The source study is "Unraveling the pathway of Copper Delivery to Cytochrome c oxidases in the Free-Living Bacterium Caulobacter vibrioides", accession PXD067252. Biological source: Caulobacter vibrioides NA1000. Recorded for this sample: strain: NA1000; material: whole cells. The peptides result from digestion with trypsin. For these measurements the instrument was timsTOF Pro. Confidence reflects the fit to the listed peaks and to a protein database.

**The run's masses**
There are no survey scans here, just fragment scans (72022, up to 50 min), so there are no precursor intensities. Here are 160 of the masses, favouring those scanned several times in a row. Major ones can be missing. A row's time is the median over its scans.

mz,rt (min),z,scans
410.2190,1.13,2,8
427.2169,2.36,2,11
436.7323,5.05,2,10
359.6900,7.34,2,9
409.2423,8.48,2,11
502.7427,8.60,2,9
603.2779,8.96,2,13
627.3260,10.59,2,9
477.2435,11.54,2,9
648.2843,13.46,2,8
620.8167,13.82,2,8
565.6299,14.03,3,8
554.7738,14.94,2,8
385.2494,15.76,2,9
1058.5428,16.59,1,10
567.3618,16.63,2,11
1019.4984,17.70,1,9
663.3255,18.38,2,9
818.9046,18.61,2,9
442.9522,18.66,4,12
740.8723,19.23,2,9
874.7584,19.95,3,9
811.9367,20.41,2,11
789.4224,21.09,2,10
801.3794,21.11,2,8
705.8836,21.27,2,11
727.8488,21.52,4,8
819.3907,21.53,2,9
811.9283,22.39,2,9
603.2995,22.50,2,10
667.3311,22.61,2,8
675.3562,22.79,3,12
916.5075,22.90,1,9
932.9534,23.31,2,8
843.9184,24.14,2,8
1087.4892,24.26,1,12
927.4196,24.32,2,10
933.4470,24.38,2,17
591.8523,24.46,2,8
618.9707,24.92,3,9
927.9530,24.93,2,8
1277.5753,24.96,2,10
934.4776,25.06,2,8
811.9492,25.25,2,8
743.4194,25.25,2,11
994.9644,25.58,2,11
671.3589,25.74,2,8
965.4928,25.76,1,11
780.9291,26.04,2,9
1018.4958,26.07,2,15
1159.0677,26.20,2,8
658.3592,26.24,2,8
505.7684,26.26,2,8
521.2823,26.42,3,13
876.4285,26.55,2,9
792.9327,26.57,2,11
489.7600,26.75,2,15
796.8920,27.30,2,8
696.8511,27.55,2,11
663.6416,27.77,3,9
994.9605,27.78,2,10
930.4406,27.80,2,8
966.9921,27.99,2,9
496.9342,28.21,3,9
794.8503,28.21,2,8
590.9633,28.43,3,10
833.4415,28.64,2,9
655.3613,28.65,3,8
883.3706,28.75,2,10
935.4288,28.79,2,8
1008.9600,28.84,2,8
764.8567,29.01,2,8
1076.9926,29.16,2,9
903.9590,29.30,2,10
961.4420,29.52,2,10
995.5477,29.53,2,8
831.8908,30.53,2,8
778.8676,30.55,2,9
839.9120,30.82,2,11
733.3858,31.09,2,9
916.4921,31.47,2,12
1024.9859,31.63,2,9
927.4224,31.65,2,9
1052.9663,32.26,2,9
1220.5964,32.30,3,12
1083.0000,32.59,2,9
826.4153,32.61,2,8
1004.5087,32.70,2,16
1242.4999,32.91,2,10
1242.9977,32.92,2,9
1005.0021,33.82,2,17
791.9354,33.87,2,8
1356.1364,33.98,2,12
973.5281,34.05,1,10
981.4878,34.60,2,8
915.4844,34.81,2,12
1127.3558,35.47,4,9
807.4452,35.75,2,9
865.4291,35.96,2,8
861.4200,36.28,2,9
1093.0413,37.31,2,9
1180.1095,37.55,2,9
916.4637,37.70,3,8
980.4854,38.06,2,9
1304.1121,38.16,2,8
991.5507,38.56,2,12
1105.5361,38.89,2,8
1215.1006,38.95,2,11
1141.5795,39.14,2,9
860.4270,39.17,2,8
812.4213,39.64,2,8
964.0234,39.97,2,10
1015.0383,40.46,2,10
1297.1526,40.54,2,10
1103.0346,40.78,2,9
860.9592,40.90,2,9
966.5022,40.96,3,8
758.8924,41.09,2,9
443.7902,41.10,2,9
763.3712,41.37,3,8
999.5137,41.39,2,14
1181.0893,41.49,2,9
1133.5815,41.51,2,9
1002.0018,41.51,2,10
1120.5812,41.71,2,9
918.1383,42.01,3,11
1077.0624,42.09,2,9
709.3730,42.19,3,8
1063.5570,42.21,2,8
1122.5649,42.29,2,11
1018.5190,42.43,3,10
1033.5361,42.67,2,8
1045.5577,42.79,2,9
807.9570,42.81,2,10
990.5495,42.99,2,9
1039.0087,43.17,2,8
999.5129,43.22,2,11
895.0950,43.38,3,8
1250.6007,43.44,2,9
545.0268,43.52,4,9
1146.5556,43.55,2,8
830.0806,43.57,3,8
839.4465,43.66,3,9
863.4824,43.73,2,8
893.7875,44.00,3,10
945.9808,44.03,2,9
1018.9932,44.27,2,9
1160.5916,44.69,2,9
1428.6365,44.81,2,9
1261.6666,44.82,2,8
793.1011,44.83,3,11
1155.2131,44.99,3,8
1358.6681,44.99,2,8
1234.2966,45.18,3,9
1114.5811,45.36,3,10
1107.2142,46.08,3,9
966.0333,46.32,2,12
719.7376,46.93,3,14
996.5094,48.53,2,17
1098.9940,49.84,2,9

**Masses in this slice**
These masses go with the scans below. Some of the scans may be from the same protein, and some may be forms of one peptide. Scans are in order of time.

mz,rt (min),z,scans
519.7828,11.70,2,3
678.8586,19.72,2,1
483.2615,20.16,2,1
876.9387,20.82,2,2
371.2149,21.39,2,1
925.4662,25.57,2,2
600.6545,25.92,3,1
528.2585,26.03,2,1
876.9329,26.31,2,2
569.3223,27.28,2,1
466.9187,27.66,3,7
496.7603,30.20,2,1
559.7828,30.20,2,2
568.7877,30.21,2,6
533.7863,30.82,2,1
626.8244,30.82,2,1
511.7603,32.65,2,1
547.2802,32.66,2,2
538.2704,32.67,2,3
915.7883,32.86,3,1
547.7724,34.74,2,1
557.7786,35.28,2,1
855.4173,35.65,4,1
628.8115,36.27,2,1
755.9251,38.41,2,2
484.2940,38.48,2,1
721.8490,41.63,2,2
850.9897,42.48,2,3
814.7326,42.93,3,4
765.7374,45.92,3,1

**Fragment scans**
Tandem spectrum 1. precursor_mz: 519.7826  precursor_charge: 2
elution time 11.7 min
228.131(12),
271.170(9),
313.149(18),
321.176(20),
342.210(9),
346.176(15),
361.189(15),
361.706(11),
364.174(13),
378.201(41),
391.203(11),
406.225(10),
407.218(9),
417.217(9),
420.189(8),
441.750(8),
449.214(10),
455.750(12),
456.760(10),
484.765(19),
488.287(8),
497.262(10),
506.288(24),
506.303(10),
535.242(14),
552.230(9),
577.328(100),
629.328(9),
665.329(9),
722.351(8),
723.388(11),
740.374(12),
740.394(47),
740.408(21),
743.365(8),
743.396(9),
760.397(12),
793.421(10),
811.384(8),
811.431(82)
Top hit: AGVAYAKGSSK (confidence 99%)
Peaks accounted for: 321.176 (y3) | 378.201 (y4) | 506.288 (y5) | 577.328 (y6) | 740.394 (y7) | 811.431 (y8) | 406.225 (y8^2) | 455.750 (y9^2) | 228.131 (b3) | 488.287 (y5-H2O) | 793.421 (y8-H2O)

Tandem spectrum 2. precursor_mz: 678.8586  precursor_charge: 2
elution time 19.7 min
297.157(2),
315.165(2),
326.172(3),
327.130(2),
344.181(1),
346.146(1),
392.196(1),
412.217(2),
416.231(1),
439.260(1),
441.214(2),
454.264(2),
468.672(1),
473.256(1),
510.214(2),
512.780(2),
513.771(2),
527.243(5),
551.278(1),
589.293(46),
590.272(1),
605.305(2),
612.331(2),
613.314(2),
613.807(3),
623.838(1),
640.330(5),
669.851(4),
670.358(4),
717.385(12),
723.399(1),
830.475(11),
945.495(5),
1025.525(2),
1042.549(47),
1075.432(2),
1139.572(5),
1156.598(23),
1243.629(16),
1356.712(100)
Top hit: ISNPDLKPETSR (confidence 99%)
Peaks accounted for: 589.293 (y5) | 717.385 (y6) | 830.475 (y7) | 945.495 (y8) | 473.256 (y8^2) | 1042.549 (y9) | 1156.598 (y10) | 1243.629 (y11) | 315.165 (b3) | 412.217 (b4) | 527.243 (b5) | 640.330 (b6) | 1025.525 (y9-NH3) | 512.780 (y9-H2O^2) | 1139.572 (y10-NH3) | 613.314 (y11-H2O^2) | 613.807 (y11-NH3^2) | 297.157 (b3-H2O) | 510.214 (b5-NH3) | 612.331 (a6) | 669.851 (parent-H2O^2) | 1356.712 (parent) | 326.172 (int PDL) | 327.130 (int NPD) | 454.264 (int PDLK) | 670.358 (parent-H2O^2 13C)

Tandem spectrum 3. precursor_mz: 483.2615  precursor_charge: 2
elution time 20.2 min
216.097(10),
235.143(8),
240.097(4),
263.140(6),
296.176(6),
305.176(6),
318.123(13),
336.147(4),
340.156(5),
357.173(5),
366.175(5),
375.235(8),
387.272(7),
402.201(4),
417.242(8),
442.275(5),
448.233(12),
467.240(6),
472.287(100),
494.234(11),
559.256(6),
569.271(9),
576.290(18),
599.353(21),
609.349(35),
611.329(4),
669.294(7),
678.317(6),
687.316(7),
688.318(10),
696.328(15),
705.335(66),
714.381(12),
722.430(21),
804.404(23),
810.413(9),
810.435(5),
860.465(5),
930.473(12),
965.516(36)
Top hit: DQLHPSLR (confidence 99%)
Peaks accounted for: 375.235 (y3) | 472.287 (y4) | 609.349 (y5) | 305.176 (y5^2) | 722.430 (y6) | 357.173 (b3) | 494.234 (b4) | 678.317 (b6) | 216.097 (a2) | 965.516 (parent)
Apparently also in the isolation window: YVEQLC[Carbamidomethyl]R, charge 2, m/z 484.24; its peaks: 263.140 (b2) | 448.233 (y3) | 576.290 (y4) | 705.335 (y5) | 804.404 (y6)

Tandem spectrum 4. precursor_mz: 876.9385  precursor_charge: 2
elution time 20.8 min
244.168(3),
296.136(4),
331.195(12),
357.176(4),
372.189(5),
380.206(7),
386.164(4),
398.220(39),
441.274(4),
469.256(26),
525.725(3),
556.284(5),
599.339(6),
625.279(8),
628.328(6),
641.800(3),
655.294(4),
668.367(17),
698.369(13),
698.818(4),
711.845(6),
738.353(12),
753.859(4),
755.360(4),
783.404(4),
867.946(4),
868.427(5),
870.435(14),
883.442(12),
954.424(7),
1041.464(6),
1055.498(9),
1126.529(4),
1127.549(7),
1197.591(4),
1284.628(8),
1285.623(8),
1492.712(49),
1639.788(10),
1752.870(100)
Top hit: LFHASAAGQSDSHLSPK (confidence 99%)
Peaks accounted for: 244.168 (y2) | 331.195 (y3) | 668.367 (y6) | 783.404 (y7) | 870.435 (y8) | 1055.498 (y10) | 1126.529 (y11) | 1197.591 (y12) | 1284.628 (y13) | 1492.712 (y15) | 1639.788 (y16) | 398.220 (b3) | 469.256 (b4) | 556.284 (b5) | 698.369 (b7) | 883.442 (b9) | 655.294 (b13^2) | 711.845 (b14^2) | 755.360 (b15^2) | 738.353 (y15-NH3^2) | 380.206 (b3-H2O) | 867.946 (parent-H2O^2) | 868.427 (parent-NH3^2) | 1752.870 (parent) | 296.136 (int HAS) | 1285.623 (y13 13C)

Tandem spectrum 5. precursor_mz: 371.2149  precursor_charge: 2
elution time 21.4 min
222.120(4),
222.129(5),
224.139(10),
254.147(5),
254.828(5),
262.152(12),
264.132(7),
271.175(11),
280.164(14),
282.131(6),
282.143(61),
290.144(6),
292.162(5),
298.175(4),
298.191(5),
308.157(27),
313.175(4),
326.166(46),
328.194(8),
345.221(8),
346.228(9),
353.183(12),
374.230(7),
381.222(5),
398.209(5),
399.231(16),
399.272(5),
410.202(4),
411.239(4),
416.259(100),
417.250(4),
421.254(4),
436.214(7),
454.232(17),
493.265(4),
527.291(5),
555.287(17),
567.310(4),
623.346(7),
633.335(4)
Top hit: T[Dehydrated]LEAGLR (confidence 60%); else TLE[Dehydrated]AGLR (confidence 30%)
Peaks accounted for, taking the likeliest candidate: 345.221 (y3) | 416.259 (y4) | 326.166 (b3) | 454.232 (b5) | 567.310 (b6) | 271.175 (y2-NH3) | 328.194 (y3-NH3) | 399.231 (y4-NH3) | 527.291 (y5-H2O) | 308.157 (b3-H2O) | 436.214 (b5-H2O) | 298.175 (a3)

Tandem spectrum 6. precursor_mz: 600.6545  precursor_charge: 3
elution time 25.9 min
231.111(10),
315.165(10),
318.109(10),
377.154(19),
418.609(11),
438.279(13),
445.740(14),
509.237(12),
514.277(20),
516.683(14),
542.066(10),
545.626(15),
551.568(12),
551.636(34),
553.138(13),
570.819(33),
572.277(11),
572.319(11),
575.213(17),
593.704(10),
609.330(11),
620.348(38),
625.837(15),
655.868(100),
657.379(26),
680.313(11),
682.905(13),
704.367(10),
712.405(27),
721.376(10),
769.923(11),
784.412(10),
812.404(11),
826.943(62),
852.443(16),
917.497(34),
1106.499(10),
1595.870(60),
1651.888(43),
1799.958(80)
Top hit: FGGDLAVIHADRKSASR (confidence 99%)
Peaks accounted for: 445.740 (y8^2) | 514.277 (y9^2) | 570.819 (y10^2) | 620.348 (y11^2) | 655.868 (y12^2) | 712.405 (y13^2) | 1595.870 (y15) | 826.943 (y16^2) | 551.636 (y16^3) | 769.923 (b15^2) | 1799.958 (parent)

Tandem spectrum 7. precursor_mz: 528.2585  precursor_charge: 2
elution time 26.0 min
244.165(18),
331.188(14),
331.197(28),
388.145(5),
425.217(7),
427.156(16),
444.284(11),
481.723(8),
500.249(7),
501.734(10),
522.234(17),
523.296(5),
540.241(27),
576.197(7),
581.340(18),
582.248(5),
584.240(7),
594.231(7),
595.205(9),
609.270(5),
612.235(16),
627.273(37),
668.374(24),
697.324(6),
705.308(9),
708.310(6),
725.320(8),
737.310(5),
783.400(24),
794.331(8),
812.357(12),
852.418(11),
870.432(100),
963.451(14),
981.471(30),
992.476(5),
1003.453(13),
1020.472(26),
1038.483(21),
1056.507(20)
Against scan 4, the neutral mass is about 697.36 Da lighter. Recurring here: that scan's y2, y3, y6, y7 and y8.
Top hit: GQSDSHLSPK (confidence 99%)
Peaks accounted for: 244.165 (y2) | 331.197 (y3) | 444.284 (y4) | 581.340 (y5) | 668.374 (y6) | 783.400 (y7) | 870.432 (y8) | 388.145 (b4) | 612.235 (b6) | 725.320 (b7) | 812.357 (b8) | 852.418 (y8-H2O) | 981.471 (y9-NH3) | 594.231 (b6-H2O) | 595.205 (b6-NH3) | 584.240 (a6) | 697.324 (a7) | 425.217 (int SHLS) | 427.156 (int SDSH)

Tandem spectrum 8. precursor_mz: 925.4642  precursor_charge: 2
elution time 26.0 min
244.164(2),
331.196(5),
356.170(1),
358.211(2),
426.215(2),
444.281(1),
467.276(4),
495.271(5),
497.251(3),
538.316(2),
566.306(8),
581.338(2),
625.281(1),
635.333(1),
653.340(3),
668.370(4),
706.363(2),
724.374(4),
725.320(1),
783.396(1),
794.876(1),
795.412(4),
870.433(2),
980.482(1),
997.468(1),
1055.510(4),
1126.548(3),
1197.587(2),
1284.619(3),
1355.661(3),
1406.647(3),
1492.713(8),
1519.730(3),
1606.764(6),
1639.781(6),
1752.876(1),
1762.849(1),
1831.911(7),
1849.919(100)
Compared with scan 4, the neutral mass is about 97.05 Da heavier. Recurring here: that scan's y7, y8, y10, y11, y12, y13, y15 and y16. Moved by the same mass: scan 4's b3 to 495.271 (b4 here), b4 to 566.306 (b5 here), b5 to 653.340 (b6 here), b7 to 795.412 (b8 here), b9 to 980.482 (b10 here).
Top hit: PLFHASAAGQSDSHLSPK (confidence 99%)
Peaks accounted for: 244.164 (y2) | 331.196 (y3) | 444.281 (y4) | 581.338 (y5) | 668.370 (y6) | 783.396 (y7) | 870.433 (y8) | 1055.510 (y10) | 1126.548 (y11) | 1197.587 (y12) | 1284.619 (y13) | 1355.661 (y14) | 1492.713 (y15) | 1639.781 (y16) | 1752.876 (y17) | 358.211 (b3) | 495.271 (b4) | 566.306 (b5) | 653.340 (b6) | 724.374 (b7) | 795.412 (b8) | 980.482 (b10) | 1406.647 (b14) | 1519.730 (b15) | 1606.764 (b16) | 635.333 (b6-H2O) | 706.363 (b7-H2O) | 794.876 (b16-H2O^2) | 467.276 (a4) | 538.316 (a5) | 1849.919 (parent) | 356.170 (int FHA)

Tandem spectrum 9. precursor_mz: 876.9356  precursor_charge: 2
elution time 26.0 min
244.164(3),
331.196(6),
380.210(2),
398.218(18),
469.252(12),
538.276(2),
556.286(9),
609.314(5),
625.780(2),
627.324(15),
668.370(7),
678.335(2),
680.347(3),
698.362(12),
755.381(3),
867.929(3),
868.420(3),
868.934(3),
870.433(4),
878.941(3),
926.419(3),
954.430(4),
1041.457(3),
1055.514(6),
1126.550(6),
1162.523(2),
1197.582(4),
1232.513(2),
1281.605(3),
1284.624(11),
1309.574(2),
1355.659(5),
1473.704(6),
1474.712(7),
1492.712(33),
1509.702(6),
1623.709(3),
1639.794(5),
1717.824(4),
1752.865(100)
Same precursor as scan 4, but 5 min later. The peaks in common include that scan's y6, y8, y10, y11, y12, y13, y15 and y16.
Top hit: LFHASAAGQSDSHLSPK (confidence 99%)
Peaks accounted for: 244.164 (y2) | 331.196 (y3) | 668.370 (y6) | 870.433 (y8) | 1055.514 (y10) | 1126.550 (y11) | 1197.582 (y12) | 1284.624 (y13) | 1355.659 (y14) | 678.335 (y14^2) | 1492.712 (y15) | 1639.794 (y16) | 398.218 (b3) | 469.252 (b4) | 556.286 (b5) | 627.324 (b6) | 698.362 (b7) | 755.381 (b8) | 1309.574 (b13) | 1509.702 (b15) | 1474.712 (y15-H2O) | 380.210 (b3-H2O) | 538.276 (b5-H2O) | 609.314 (b6-H2O) | 680.347 (b7-H2O) | 867.929 (parent-H2O^2) | 868.420 (parent-NH3^2) | 1752.865 (parent)

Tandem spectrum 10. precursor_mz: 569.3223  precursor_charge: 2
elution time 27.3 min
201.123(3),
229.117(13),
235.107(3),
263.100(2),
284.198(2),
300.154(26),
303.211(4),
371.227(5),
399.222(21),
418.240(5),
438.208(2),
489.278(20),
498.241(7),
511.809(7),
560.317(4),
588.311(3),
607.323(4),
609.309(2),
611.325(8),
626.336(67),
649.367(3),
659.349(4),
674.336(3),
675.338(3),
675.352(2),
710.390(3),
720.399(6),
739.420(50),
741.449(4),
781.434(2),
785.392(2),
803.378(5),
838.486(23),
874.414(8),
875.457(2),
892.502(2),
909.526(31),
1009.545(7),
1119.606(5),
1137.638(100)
Top hit: DLAVIHADRK (confidence 99%)
Peaks accounted for: 303.211 (y2) | 418.240 (y3) | 489.278 (y4) | 626.336 (y5) | 739.420 (y6) | 838.486 (y7) | 909.526 (y8) | 511.809 (y9^2) | 229.117 (b2) | 300.154 (b3) | 399.222 (b4) | 649.367 (b6) | 720.399 (b7) | 609.309 (y5-NH3) | 892.502 (y8-NH3) | 201.123 (a2) | 371.227 (a4) | 560.317 (parent-H2O^2) | 1137.638 (parent) | 284.198 (int LAV)

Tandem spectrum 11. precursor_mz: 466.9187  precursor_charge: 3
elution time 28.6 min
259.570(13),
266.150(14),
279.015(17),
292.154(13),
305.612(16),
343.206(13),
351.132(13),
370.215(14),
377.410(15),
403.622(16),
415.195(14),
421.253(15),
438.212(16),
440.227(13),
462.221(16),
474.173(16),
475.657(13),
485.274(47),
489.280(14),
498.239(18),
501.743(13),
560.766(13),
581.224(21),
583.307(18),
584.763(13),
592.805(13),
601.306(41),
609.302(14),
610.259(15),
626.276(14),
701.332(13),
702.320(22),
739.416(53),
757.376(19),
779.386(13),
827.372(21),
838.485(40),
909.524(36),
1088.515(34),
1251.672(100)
Against scan 10, the neutral mass is about 261.10 Da heavier. The peaks in common include scan 10's y4, y6, y7 and y8.
Top hit: FGGDLAVIHADRK (confidence 90%)
Peaks accounted for: 489.280 (y4) | 739.416 (y6) | 370.215 (y6^2) | 838.485 (y7) | 909.524 (y8) | 1251.672 (y12) | 609.302 (y5-NH3) | 421.253 (int AVIH)

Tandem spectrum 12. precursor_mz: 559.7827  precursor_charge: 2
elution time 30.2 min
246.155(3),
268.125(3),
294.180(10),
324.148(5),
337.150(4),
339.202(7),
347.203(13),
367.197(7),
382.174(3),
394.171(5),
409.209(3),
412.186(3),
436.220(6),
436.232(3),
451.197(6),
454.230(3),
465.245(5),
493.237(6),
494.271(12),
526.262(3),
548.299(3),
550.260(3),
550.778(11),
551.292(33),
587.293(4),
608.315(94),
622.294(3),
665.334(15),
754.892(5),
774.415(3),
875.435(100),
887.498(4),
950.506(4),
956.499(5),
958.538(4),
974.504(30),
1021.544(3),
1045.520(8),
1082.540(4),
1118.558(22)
Top hit: GSVD[Dehydrated]LGGGFTAR (confidence 90%)
Peaks accounted for: 246.155 (y2) | 347.203 (y3) | 494.271 (y4) | 551.292 (y5) | 608.315 (y6) | 665.334 (y7) | 875.435 (y9) | 974.504 (y10) | 454.230 (b5) | 956.499 (y10-H2O) | 436.220 (b5-H2O) | 493.237 (b6-H2O) | 550.260 (b7-H2O) | 550.778 (parent-H2O^2) | 1118.558 (parent) | 367.197 (int VD[Dehydrated]LG)

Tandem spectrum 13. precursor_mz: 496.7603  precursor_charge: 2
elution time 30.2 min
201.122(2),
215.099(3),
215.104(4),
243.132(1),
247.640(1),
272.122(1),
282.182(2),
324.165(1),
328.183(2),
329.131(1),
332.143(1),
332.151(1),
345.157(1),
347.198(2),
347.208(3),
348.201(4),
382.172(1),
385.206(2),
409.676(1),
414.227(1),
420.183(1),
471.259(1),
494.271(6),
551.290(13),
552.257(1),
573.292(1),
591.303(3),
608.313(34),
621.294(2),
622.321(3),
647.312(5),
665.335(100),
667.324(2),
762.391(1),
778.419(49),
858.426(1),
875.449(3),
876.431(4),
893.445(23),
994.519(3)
Against scan 12, the neutral mass is about 126.04 Da lighter. The peaks in common include scan 12's y3, y4, y5, y6 and y7. Moved by the same mass: scan 12's b5 to 328.183 (b3 here).
Top hit: VDLGGGFTAR (confidence 99%)
Peaks accounted for: 347.208 (y3) | 494.271 (y4) | 551.290 (y5) | 608.313 (y6) | 665.335 (y7) | 778.419 (y8) | 893.445 (y9) | 215.104 (b2) | 328.183 (b3) | 385.206 (b4) | 324.165 (y7-H2O^2)

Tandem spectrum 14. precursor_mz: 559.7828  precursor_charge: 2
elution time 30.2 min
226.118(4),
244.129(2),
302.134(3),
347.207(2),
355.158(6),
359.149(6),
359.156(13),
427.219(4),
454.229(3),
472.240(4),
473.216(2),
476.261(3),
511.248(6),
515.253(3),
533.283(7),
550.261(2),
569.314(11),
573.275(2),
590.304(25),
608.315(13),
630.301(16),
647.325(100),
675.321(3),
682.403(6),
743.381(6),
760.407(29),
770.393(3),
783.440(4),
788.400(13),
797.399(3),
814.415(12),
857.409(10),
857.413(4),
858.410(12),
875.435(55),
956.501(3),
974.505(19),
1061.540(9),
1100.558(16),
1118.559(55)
Same neutral mass and time as scan 12, whose b5, y3, y6, y9 and y10 recur. So it is probably the same peptide, though this scan can't settle it alone.
Top hit: no confident match

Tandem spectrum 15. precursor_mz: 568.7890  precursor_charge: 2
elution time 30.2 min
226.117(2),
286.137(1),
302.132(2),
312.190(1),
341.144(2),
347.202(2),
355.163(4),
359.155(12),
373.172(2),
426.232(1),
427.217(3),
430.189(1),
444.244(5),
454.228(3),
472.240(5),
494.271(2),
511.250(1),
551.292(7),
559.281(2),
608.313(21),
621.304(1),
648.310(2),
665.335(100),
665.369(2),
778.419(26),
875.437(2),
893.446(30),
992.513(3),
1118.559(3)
Compared with scan 12, this peptide measures about 18.01 Da heavier. Recurring here: scan 12's y3, y4, y5, y6 and y7. Shifted by that mass: scan 12's b5 to 472.240, y9 to 893.446, y10 to 992.513.
Top hit: GSVDLGGGFTAR (confidence 99%)
Peaks accounted for: 347.202 (y3) | 494.271 (y4) | 551.292 (y5) | 608.313 (y6) | 665.335 (y7) | 778.419 (y8) | 893.446 (y9) | 992.513 (y10) | 359.155 (b4) | 472.240 (b5) | 648.310 (y7-NH3) | 875.437 (y9-H2O) | 226.117 (b3-H2O) | 341.144 (b4-H2O) | 454.228 (b5-H2O) | 511.250 (b6-H2O) | 444.244 (a5) | 286.137 (int DLG) | 302.132 (int SVD)

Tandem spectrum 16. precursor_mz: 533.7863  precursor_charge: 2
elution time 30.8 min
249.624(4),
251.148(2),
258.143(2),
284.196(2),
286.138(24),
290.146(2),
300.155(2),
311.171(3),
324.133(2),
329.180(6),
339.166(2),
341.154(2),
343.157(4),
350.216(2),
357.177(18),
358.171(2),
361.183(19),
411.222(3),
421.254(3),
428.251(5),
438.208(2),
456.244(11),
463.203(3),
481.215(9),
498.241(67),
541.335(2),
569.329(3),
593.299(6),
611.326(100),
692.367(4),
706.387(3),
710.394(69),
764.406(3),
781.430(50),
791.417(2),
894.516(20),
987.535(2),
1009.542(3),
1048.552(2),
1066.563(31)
Top hit: GDLAVIHADR (confidence 99%)
Peaks accounted for: 290.146 (y2) | 361.183 (y3) | 498.241 (y4) | 611.326 (y5) | 710.394 (y6) | 781.430 (y7) | 894.516 (y8) | 1009.542 (y9) | 286.138 (b3) | 357.177 (b4) | 456.244 (b5) | 569.329 (b6) | 706.387 (b7) | 481.215 (y4-NH3) | 764.406 (y7-NH3) | 339.166 (b4-H2O) | 258.143 (a3) | 329.180 (a4) | 428.251 (a5) | 541.335 (a6) | 1066.563 (parent) | 251.148 (int IH) | 284.196 (int LAV) | 300.155 (int DLA) | 350.216 (int VIH) | 421.254 (int AVIH)

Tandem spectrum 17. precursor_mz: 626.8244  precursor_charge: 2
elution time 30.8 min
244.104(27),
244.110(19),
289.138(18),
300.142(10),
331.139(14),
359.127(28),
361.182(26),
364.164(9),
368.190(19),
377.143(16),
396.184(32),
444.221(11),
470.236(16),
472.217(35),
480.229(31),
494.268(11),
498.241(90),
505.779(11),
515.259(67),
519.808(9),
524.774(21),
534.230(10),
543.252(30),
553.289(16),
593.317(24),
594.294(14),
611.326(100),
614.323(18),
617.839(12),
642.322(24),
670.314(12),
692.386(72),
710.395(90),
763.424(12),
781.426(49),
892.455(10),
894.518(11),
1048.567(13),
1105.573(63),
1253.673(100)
Relative to scan 16, this peptide measures about 186.08 Da heavier. Shared peaks include scan 16's y3, y4, y5, y6, y7 and y8. Moved by the same mass: that scan's b3 to 472.217 (b5 here), b4 to 543.252 (b6 here), b5 to 642.322 (b7 here), b7 to 892.455 (b9 here).
Top hit: FGGD[Dehydrated]LAVIHADR (confidence 85%)
Peaks accounted for: 361.182 (y3) | 498.241 (y4) | 611.326 (y5) | 710.395 (y6) | 781.426 (y7) | 894.518 (y8) | 1048.567 (y10) | 524.774 (y10^2) | 1105.573 (y11) | 553.289 (y11^2) | 472.217 (b5) | 543.252 (b6) | 642.322 (b7) | 892.455 (b9) | 480.229 (y4-H2O) | 593.317 (y5-H2O) | 594.294 (y5-NH3) | 692.386 (y6-H2O) | 763.424 (y7-H2O) | 244.110 (b3-H2O) | 444.221 (a5) | 515.259 (a6) | 614.323 (a7)

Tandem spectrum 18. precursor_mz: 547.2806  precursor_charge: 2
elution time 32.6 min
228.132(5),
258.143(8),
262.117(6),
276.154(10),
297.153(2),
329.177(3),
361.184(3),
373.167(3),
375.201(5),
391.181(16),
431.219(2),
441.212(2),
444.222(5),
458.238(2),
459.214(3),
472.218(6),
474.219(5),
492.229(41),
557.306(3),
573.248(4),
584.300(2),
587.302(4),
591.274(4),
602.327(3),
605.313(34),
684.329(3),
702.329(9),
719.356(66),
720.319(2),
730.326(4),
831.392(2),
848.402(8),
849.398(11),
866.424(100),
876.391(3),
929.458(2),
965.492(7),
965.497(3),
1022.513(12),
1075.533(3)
Top hit: AGVFNLTDEK (confidence 99%)
Peaks accounted for: 276.154 (y2) | 391.181 (y3) | 492.229 (y4) | 605.313 (y5) | 719.356 (y6) | 866.424 (y7) | 965.492 (y8) | 1022.513 (y9) | 228.132 (b3) | 375.201 (b4) | 602.327 (b6) | 258.143 (y2-H2O) | 373.167 (y3-H2O) | 474.219 (y4-H2O) | 587.302 (y5-H2O) | 702.329 (y6-NH3) | 849.398 (y7-NH3) | 472.218 (b5-NH3) | 262.117 (int FN) | 361.184 (int VFN)

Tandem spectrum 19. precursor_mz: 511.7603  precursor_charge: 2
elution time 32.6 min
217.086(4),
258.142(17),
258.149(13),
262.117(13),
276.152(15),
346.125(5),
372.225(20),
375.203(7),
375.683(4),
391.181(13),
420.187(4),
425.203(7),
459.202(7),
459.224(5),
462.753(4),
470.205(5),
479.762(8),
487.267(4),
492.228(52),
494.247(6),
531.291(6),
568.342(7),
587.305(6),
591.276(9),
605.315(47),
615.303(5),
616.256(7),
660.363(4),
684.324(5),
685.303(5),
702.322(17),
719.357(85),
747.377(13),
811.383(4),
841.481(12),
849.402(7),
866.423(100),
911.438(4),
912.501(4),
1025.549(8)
Against scan 18, the neutral mass is about 71.04 Da lighter. Recurring here: that scan's y2, y3, y4, y5, y6 and y7. Shifted by that mass: scan 18's b6 to 531.291 (b5 here).
Top hit: GVFNLTDEK (confidence 99%)
Peaks accounted for: 276.152 (y2) | 391.181 (y3) | 492.228 (y4) | 605.315 (y5) | 719.357 (y6) | 866.423 (y7) | 531.291 (b5) | 258.142 (y2-H2O) | 587.305 (y5-H2O) | 702.322 (y6-NH3) | 849.402 (y7-NH3) | 425.203 (y7-NH3^2) | 615.303 (b6-NH3) | 262.117 (int FN) | 346.125 (int TDE) | 375.203 (int FNL)

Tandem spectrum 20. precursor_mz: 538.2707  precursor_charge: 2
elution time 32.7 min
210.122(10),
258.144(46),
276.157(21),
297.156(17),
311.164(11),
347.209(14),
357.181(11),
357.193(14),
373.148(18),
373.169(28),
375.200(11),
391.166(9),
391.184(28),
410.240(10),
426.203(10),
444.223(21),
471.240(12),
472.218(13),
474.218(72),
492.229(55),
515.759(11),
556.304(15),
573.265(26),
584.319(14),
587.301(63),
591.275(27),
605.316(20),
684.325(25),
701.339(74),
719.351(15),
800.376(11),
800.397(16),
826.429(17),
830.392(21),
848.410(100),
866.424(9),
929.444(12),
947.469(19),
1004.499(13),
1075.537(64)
Top hit: unassigned

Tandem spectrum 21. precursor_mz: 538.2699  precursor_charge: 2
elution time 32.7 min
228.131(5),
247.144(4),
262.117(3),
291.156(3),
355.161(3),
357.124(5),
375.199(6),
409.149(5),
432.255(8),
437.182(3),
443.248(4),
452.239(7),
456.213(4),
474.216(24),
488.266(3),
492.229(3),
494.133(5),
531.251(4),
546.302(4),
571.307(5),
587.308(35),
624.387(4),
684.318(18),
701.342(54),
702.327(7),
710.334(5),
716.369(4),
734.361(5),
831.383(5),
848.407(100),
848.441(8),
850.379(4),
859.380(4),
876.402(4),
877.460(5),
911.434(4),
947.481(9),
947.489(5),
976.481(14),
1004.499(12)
Top hit: AGVFNLT[Dehydrated]DEK (confidence 30%); else AGVFNLTD[Dehydrated]EK (confidence 30%); else AGVFNLTDE[Dehydrated]K (confidence 25%)
Peaks accounted for, taking the likeliest candidate: 474.216 (y4) | 587.308 (y5) | 701.342 (y6) | 848.407 (y7) | 947.481 (y8) | 1004.499 (y9) | 228.131 (b3) | 375.199 (b4) | 456.213 (y4-H2O) | 684.318 (y6-NH3) | 831.383 (y7-NH3) | 911.434 (b9-H2O) | 247.144 (int VF) | 262.117 (int FN)

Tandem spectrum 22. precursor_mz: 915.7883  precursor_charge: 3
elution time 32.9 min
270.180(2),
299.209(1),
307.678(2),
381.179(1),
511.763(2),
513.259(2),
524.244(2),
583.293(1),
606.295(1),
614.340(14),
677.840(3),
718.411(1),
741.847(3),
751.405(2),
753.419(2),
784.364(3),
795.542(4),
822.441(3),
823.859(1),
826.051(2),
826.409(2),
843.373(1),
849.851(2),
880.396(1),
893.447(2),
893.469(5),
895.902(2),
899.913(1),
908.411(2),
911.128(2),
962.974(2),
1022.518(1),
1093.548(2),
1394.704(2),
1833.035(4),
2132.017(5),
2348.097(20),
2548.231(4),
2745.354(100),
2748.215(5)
Top hit: VVAKPSEQVDDNAEVAAEAAHPWVGR (confidence 90%)
Peaks accounted for: 614.340 (y5) | 307.678 (y5^2) | 751.405 (y6) | 822.441 (y7) | 893.469 (y8) | 1022.518 (y9) | 511.763 (y9^2) | 1093.548 (y10) | 2348.097 (y22) | 270.180 (b3) | 741.847 (b14^2) | 2132.017 (b21) | 895.902 (y17-NH3^2) | 2745.354 (parent) | 299.209 (int VAK)

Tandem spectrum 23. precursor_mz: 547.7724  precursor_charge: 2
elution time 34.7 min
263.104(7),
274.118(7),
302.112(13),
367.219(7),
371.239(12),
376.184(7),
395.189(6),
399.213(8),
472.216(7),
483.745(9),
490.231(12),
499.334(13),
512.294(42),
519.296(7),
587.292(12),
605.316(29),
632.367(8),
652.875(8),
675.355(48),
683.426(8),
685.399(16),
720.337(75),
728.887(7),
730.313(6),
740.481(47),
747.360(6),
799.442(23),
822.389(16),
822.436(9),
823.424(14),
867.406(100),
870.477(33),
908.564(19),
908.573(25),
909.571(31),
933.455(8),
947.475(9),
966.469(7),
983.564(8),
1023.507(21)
Against scan 18, this peptide measures about 0.98 Da heavier. Recurring here: scan 18's y5. Moved by the same mass: that scan's y6 to 720.337, y7 to 867.406, y8 to 966.469, y9 to 1023.507.
Top hit: AGVFN[Deamidated]LTDEK (confidence 99%)
Peaks accounted for: 605.316 (y5) | 720.337 (y6) | 867.406 (y7) | 966.469 (y8) | 483.745 (y8^2) | 1023.507 (y9) | 490.231 (b5) | 587.292 (y5-H2O) | 472.216 (b5-H2O)

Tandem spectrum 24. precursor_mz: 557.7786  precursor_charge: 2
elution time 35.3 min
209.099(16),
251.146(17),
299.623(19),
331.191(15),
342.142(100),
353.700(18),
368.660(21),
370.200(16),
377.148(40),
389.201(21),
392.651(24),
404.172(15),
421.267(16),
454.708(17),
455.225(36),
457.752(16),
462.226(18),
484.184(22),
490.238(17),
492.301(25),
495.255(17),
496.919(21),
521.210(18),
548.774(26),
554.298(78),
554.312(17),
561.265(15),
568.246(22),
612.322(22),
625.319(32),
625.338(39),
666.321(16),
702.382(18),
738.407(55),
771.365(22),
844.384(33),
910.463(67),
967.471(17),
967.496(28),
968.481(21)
Relative to scan 11, the neutral mass is about 284.19 Da lighter. Moved by the same mass: scan 11's y6 to 455.225 (y4 here), y7 to 554.298 (y5 here), y8 to 625.338 (y6 here), y12 to 967.496 (y10 here).
Top hit: FGGDLAVIHAD (confidence 99%)
Peaks accounted for: 342.142 (y3) | 455.225 (y4) | 554.298 (y5) | 625.338 (y6) | 738.407 (y7) | 967.496 (y10) | 377.148 (b4) | 490.238 (b5) | 561.265 (b6) | 910.463 (b9) | 548.774 (parent-H2O^2)

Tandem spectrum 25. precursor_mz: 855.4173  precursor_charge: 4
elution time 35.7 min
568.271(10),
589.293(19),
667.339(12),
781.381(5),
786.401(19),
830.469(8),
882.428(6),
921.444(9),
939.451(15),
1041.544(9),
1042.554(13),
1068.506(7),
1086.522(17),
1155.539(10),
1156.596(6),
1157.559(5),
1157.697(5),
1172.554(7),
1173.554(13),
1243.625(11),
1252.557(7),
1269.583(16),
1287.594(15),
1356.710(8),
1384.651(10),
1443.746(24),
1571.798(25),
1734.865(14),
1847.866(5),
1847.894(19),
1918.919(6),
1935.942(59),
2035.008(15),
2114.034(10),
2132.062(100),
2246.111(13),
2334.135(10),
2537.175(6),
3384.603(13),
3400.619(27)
Against scan 2, the neutral mass is about 2061.94 Da heavier. Recurring here: that scan's y5, y7, y9, y10 and y11.
Top hit: APSPSQVNTGFSNPVSNYQSISNPDLKPETSR (confidence 80%); else PASPSQVNTGFSNPVSNYQSISNPDLKPETSR (confidence 15%)
Peaks accounted for, taking the likeliest candidate: 589.293 (y5) | 830.469 (y7) | 1042.554 (y9) | 1156.596 (y10) | 1243.625 (y11) | 1356.710 (y12) | 1443.746 (y13) | 1571.798 (y14) | 786.401 (y14^2) | 1734.865 (y15) | 1935.942 (y17) | 2035.008 (y18) | 2132.062 (y19) | 2246.111 (y20) | 568.271 (b6) | 667.339 (b7) | 781.381 (b8) | 882.428 (b9) | 939.451 (b10) | 1086.522 (b11) | 1173.554 (b12) | 1287.594 (b13) | 1384.651 (b14) | 1847.866 (b18) | 1918.919 (y17-NH3) | 2114.034 (y19-H2O) | 921.444 (b10-H2O) | 1068.506 (b11-H2O) | 1155.539 (b12-H2O) | 1269.583 (b13-H2O)

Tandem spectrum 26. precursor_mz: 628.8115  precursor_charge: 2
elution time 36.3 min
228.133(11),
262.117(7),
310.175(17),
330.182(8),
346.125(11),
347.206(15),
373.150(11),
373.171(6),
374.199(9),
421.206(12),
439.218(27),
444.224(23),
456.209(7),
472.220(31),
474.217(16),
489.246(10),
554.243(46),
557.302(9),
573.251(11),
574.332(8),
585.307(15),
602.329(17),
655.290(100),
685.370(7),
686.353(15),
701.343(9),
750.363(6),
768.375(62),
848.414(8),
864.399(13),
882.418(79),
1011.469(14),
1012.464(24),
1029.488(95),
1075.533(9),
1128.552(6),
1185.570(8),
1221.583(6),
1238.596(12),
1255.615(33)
Against scan 18, the neutral mass is about 163.06 Da heavier. Shared peaks include that scan's b3 and b6. Shifted by that mass: scan 18's y2 to 439.218 (y3 here), y3 to 554.243 (y4 here), y4 to 655.290 (y5 here), y5 to 768.375 (y6 here), y6 to 882.418 (y7 here).
Top hit: AGVFNLTDEKY (confidence 99%)
Peaks accounted for: 310.175 (y2) | 439.218 (y3) | 554.243 (y4) | 655.290 (y5) | 768.375 (y6) | 882.418 (y7) | 1029.488 (y8) | 1128.552 (y9) | 1185.570 (y10) | 228.133 (b3) | 489.246 (b5) | 602.329 (b6) | 1075.533 (b10) | 421.206 (y3-H2O) | 750.363 (y6-H2O) | 864.399 (y7-H2O) | 1011.469 (y8-H2O) | 1012.464 (y8-NH3) | 472.220 (b5-NH3) | 585.307 (b6-NH3) | 685.370 (b7-H2O) | 686.353 (b7-NH3) | 574.332 (a6) | 262.117 (int FN) | 346.125 (int TDE) | 373.171 (int DEK) | 474.217 (int TDEK)

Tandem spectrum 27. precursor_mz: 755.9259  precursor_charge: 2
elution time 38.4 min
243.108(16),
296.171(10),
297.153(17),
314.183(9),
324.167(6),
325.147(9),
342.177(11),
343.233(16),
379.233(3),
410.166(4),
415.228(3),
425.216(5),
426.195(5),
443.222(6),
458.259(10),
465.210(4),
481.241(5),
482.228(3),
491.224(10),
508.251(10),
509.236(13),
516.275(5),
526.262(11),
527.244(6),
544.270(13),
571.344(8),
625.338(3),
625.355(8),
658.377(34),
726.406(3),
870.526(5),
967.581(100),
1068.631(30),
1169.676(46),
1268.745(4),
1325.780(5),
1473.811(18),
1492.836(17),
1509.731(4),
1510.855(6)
Top hit: ANGVTTPLVSIDPVK (confidence 98%)
Peaks accounted for: 343.233 (y3) | 458.259 (y4) | 571.344 (y5) | 658.377 (y6) | 870.526 (y8) | 967.581 (y9) | 1068.631 (y10) | 1169.676 (y11) | 1268.745 (y12) | 243.108 (b3) | 342.177 (b4) | 443.222 (b5) | 544.270 (b6) | 324.167 (b4-H2O) | 325.147 (b4-NH3) | 425.216 (b5-H2O) | 426.195 (b5-NH3) | 526.262 (b6-H2O) | 527.244 (b6-NH3) | 314.183 (a4) | 415.228 (a5) | 516.275 (a6) | 1510.855 (parent) | 625.355 (int PLVSID)

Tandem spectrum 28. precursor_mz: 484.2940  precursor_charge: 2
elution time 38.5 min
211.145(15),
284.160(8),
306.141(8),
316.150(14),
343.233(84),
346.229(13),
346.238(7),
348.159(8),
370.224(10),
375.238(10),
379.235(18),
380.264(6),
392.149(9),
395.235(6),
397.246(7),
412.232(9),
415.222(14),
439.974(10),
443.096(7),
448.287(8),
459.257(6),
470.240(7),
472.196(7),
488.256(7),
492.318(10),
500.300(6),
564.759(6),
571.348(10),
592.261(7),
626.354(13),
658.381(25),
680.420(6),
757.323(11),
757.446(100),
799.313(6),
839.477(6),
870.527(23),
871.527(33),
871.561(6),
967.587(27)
Against scan 27, the neutral mass is about 543.26 Da lighter. The peaks in common include that scan's y3, y5, y6 and y8.
Top hit: PLVSIDPVK (confidence 99%)
Peaks accounted for: 343.233 (y3) | 571.348 (y5) | 658.381 (y6) | 757.446 (y7) | 870.527 (y8) | 211.145 (b2) | 397.246 (b4) | 370.224 (y7-H2O^2) | 379.235 (b4-H2O) | 492.318 (b5-H2O) | 967.587 (parent) | 316.150 (int SID) | 415.222 (int VSID)

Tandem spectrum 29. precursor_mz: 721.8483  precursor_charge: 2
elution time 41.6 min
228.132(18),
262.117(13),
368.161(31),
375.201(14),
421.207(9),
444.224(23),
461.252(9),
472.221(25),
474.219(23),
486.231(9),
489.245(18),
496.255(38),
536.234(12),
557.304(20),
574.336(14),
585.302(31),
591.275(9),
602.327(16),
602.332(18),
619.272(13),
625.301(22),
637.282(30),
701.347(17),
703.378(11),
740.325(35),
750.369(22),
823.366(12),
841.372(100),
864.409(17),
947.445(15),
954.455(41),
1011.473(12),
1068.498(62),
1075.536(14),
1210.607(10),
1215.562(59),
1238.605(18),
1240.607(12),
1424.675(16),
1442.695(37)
Against scan 26, this peptide measures about 186.07 Da heavier. Shared peaks include that scan's b3, b5, b6 and b10. Shifted by that mass: scan 26's y2 to 496.255 (y3 here), y3 to 625.301 (y4 here), y4 to 740.325 (y5 here), y5 to 841.372 (y6 here), y6 to 954.455 (y7 here).
Top hit: AGVFNLTDEKYW (confidence 99%)
Peaks accounted for: 368.161 (y2) | 496.255 (y3) | 625.301 (y4) | 740.325 (y5) | 841.372 (y6) | 954.455 (y7) | 1068.498 (y8) | 1215.562 (y9) | 228.132 (b3) | 375.201 (b4) | 489.245 (b5) | 602.332 (b6) | 703.378 (b7) | 947.445 (b9) | 1075.536 (b10) | 1238.605 (b11) | 823.366 (y6-H2O) | 472.221 (b5-NH3) | 585.302 (b6-NH3) | 461.252 (a5) | 574.336 (a6) | 1210.607 (a11) | 1442.695 (parent) | 262.117 (int FN) | 421.207 (int EKY) | 474.219 (int TDEK) | 536.234 (int DEKY)

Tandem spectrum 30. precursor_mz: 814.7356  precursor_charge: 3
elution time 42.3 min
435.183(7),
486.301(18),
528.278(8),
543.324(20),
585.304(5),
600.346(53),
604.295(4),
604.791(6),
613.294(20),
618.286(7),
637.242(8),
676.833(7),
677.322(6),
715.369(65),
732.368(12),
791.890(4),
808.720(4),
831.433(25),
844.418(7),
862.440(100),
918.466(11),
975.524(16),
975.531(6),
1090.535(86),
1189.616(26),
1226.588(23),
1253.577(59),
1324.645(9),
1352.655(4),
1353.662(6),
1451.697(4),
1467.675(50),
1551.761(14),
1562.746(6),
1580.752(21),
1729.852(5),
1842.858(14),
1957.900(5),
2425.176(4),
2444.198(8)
Top hit: unidentified

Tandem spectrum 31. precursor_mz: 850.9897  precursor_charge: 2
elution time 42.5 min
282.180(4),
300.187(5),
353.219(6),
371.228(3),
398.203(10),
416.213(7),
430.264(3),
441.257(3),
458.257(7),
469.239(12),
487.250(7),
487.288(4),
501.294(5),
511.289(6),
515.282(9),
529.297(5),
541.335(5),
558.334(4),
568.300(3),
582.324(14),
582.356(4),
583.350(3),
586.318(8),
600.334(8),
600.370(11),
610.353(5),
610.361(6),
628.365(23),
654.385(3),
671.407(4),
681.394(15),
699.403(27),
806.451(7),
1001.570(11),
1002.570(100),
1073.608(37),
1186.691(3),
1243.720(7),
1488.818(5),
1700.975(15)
Top hit: LVSASGLAPVTFAAAVAR (confidence 99%)
Peaks accounted for: 558.334 (y6) | 806.451 (y8) | 1002.570 (y10) | 1073.608 (y11) | 1186.691 (y12) | 1243.720 (y13) | 1488.818 (y16) | 300.187 (b3) | 371.228 (b4) | 458.257 (b5) | 515.282 (b6) | 628.365 (b7) | 699.403 (b8) | 282.180 (b3-H2O) | 353.219 (b4-H2O) | 610.353 (b7-H2O) | 681.394 (b8-H2O) | 430.264 (a5) | 487.288 (a6) | 600.370 (a7) | 671.407 (a8) | 1700.975 (parent)

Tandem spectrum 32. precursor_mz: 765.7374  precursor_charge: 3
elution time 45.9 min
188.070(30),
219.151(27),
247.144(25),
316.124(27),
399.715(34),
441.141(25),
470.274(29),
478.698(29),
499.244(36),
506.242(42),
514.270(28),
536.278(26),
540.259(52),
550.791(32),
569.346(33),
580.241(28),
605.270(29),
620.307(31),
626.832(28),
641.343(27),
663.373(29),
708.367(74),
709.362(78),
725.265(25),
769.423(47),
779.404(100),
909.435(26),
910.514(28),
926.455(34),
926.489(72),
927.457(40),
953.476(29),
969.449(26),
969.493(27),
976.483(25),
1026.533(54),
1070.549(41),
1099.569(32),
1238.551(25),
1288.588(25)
Top hit: LGLVWEASDVVTVFANAATGFK (confidence 90%)
Peaks accounted for: 708.367 (y7) | 779.404 (y8) | 569.346 (b5) | 769.423 (b7) | 1070.549 (b10) | 953.476 (b9-H2O)

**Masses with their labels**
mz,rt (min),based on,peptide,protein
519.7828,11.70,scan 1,AGVAYAKGSSK,hutA
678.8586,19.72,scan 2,ISNPDLKPETSR,hutA
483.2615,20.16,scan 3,DQLHPSLR,rRNA methylase (A0A0H3C7Y8)
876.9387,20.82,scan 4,LFHASAAGQSDSHLSPK,hutA
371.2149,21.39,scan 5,T[Dehydrated]LEAGLR (site uncertain),hutA
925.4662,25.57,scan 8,PLFHASAAGQSDSHLSPK,hutA
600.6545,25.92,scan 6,FGGDLAVIHADRKSASR,hutA
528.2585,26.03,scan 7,GQSDSHLSPK,hutA
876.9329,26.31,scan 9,LFHASAAGQSDSHLSPK,hutA
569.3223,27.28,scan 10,DLAVIHADRK,hutA
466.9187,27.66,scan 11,FGGDLAVIHADRK,hutA
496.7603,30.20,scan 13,VDLGGGFTAR,hutA
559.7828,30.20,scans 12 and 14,GSVD[Dehydrated]LGGGFTAR,hutA
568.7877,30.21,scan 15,GSVDLGGGFTAR,hutA
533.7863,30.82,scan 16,GDLAVIHADR,hutA
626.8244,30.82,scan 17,FGGD[Dehydrated]LAVIHADR,hutA
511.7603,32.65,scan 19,GVFNLTDEK,hutA
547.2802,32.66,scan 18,AGVFNLTDEK,hutA
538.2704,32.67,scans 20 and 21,AGVFNLT[Dehydrated]DEK (site uncertain),hutA
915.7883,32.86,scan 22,VVAKPSEQVDDNAEVAAEAAHPWVGR,rRNA methylase (A0A0H3C7Y8)
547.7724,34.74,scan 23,AGVFN[Deamidated]LTDEK,hutA
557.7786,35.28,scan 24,FGGDLAVIHAD,hutA
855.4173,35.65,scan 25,APSPSQVNTGFSNPVSNYQSISNPDLKPETSR (uncertain),"hutA, if the peptide is right"
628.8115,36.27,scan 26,AGVFNLTDEKY,hutA
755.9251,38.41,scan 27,ANGVTTPLVSIDPVK,hutA
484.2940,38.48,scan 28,PLVSIDPVK,hutA
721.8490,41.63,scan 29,AGVFNLTDEKYW,hutA
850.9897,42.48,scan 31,LVSASGLAPVTFAAAVAR,ThiJ/PfpI family (A0A0H3C9E3)
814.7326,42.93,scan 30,unknown,-
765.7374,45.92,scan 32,LGLVWEASDVVTVFANAATGFK,hutA

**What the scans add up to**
- Scans 1, 2, 4, 5, 6, 7, 8, 9, 10, 11, 12, 13, 15, 16, 17, 18, 19, 21, 23, 24, 26, 27, 28, 29 and 32: 21 peptides of TonB-dependent outer membrane channel HutA (hutA, A0A0H3CA06). These scans cover residues 455-494, 515-533, 588-625, 639-655 and 689-700 of its 733 residues. Scan 25 may belong here too.
- Scans 3 and 22: 2 peptides of rRNA methylase (CCNA_01385, A0A0H3C7Y8). These scans cover residues 37-62 and 113-120 of its 243 residues.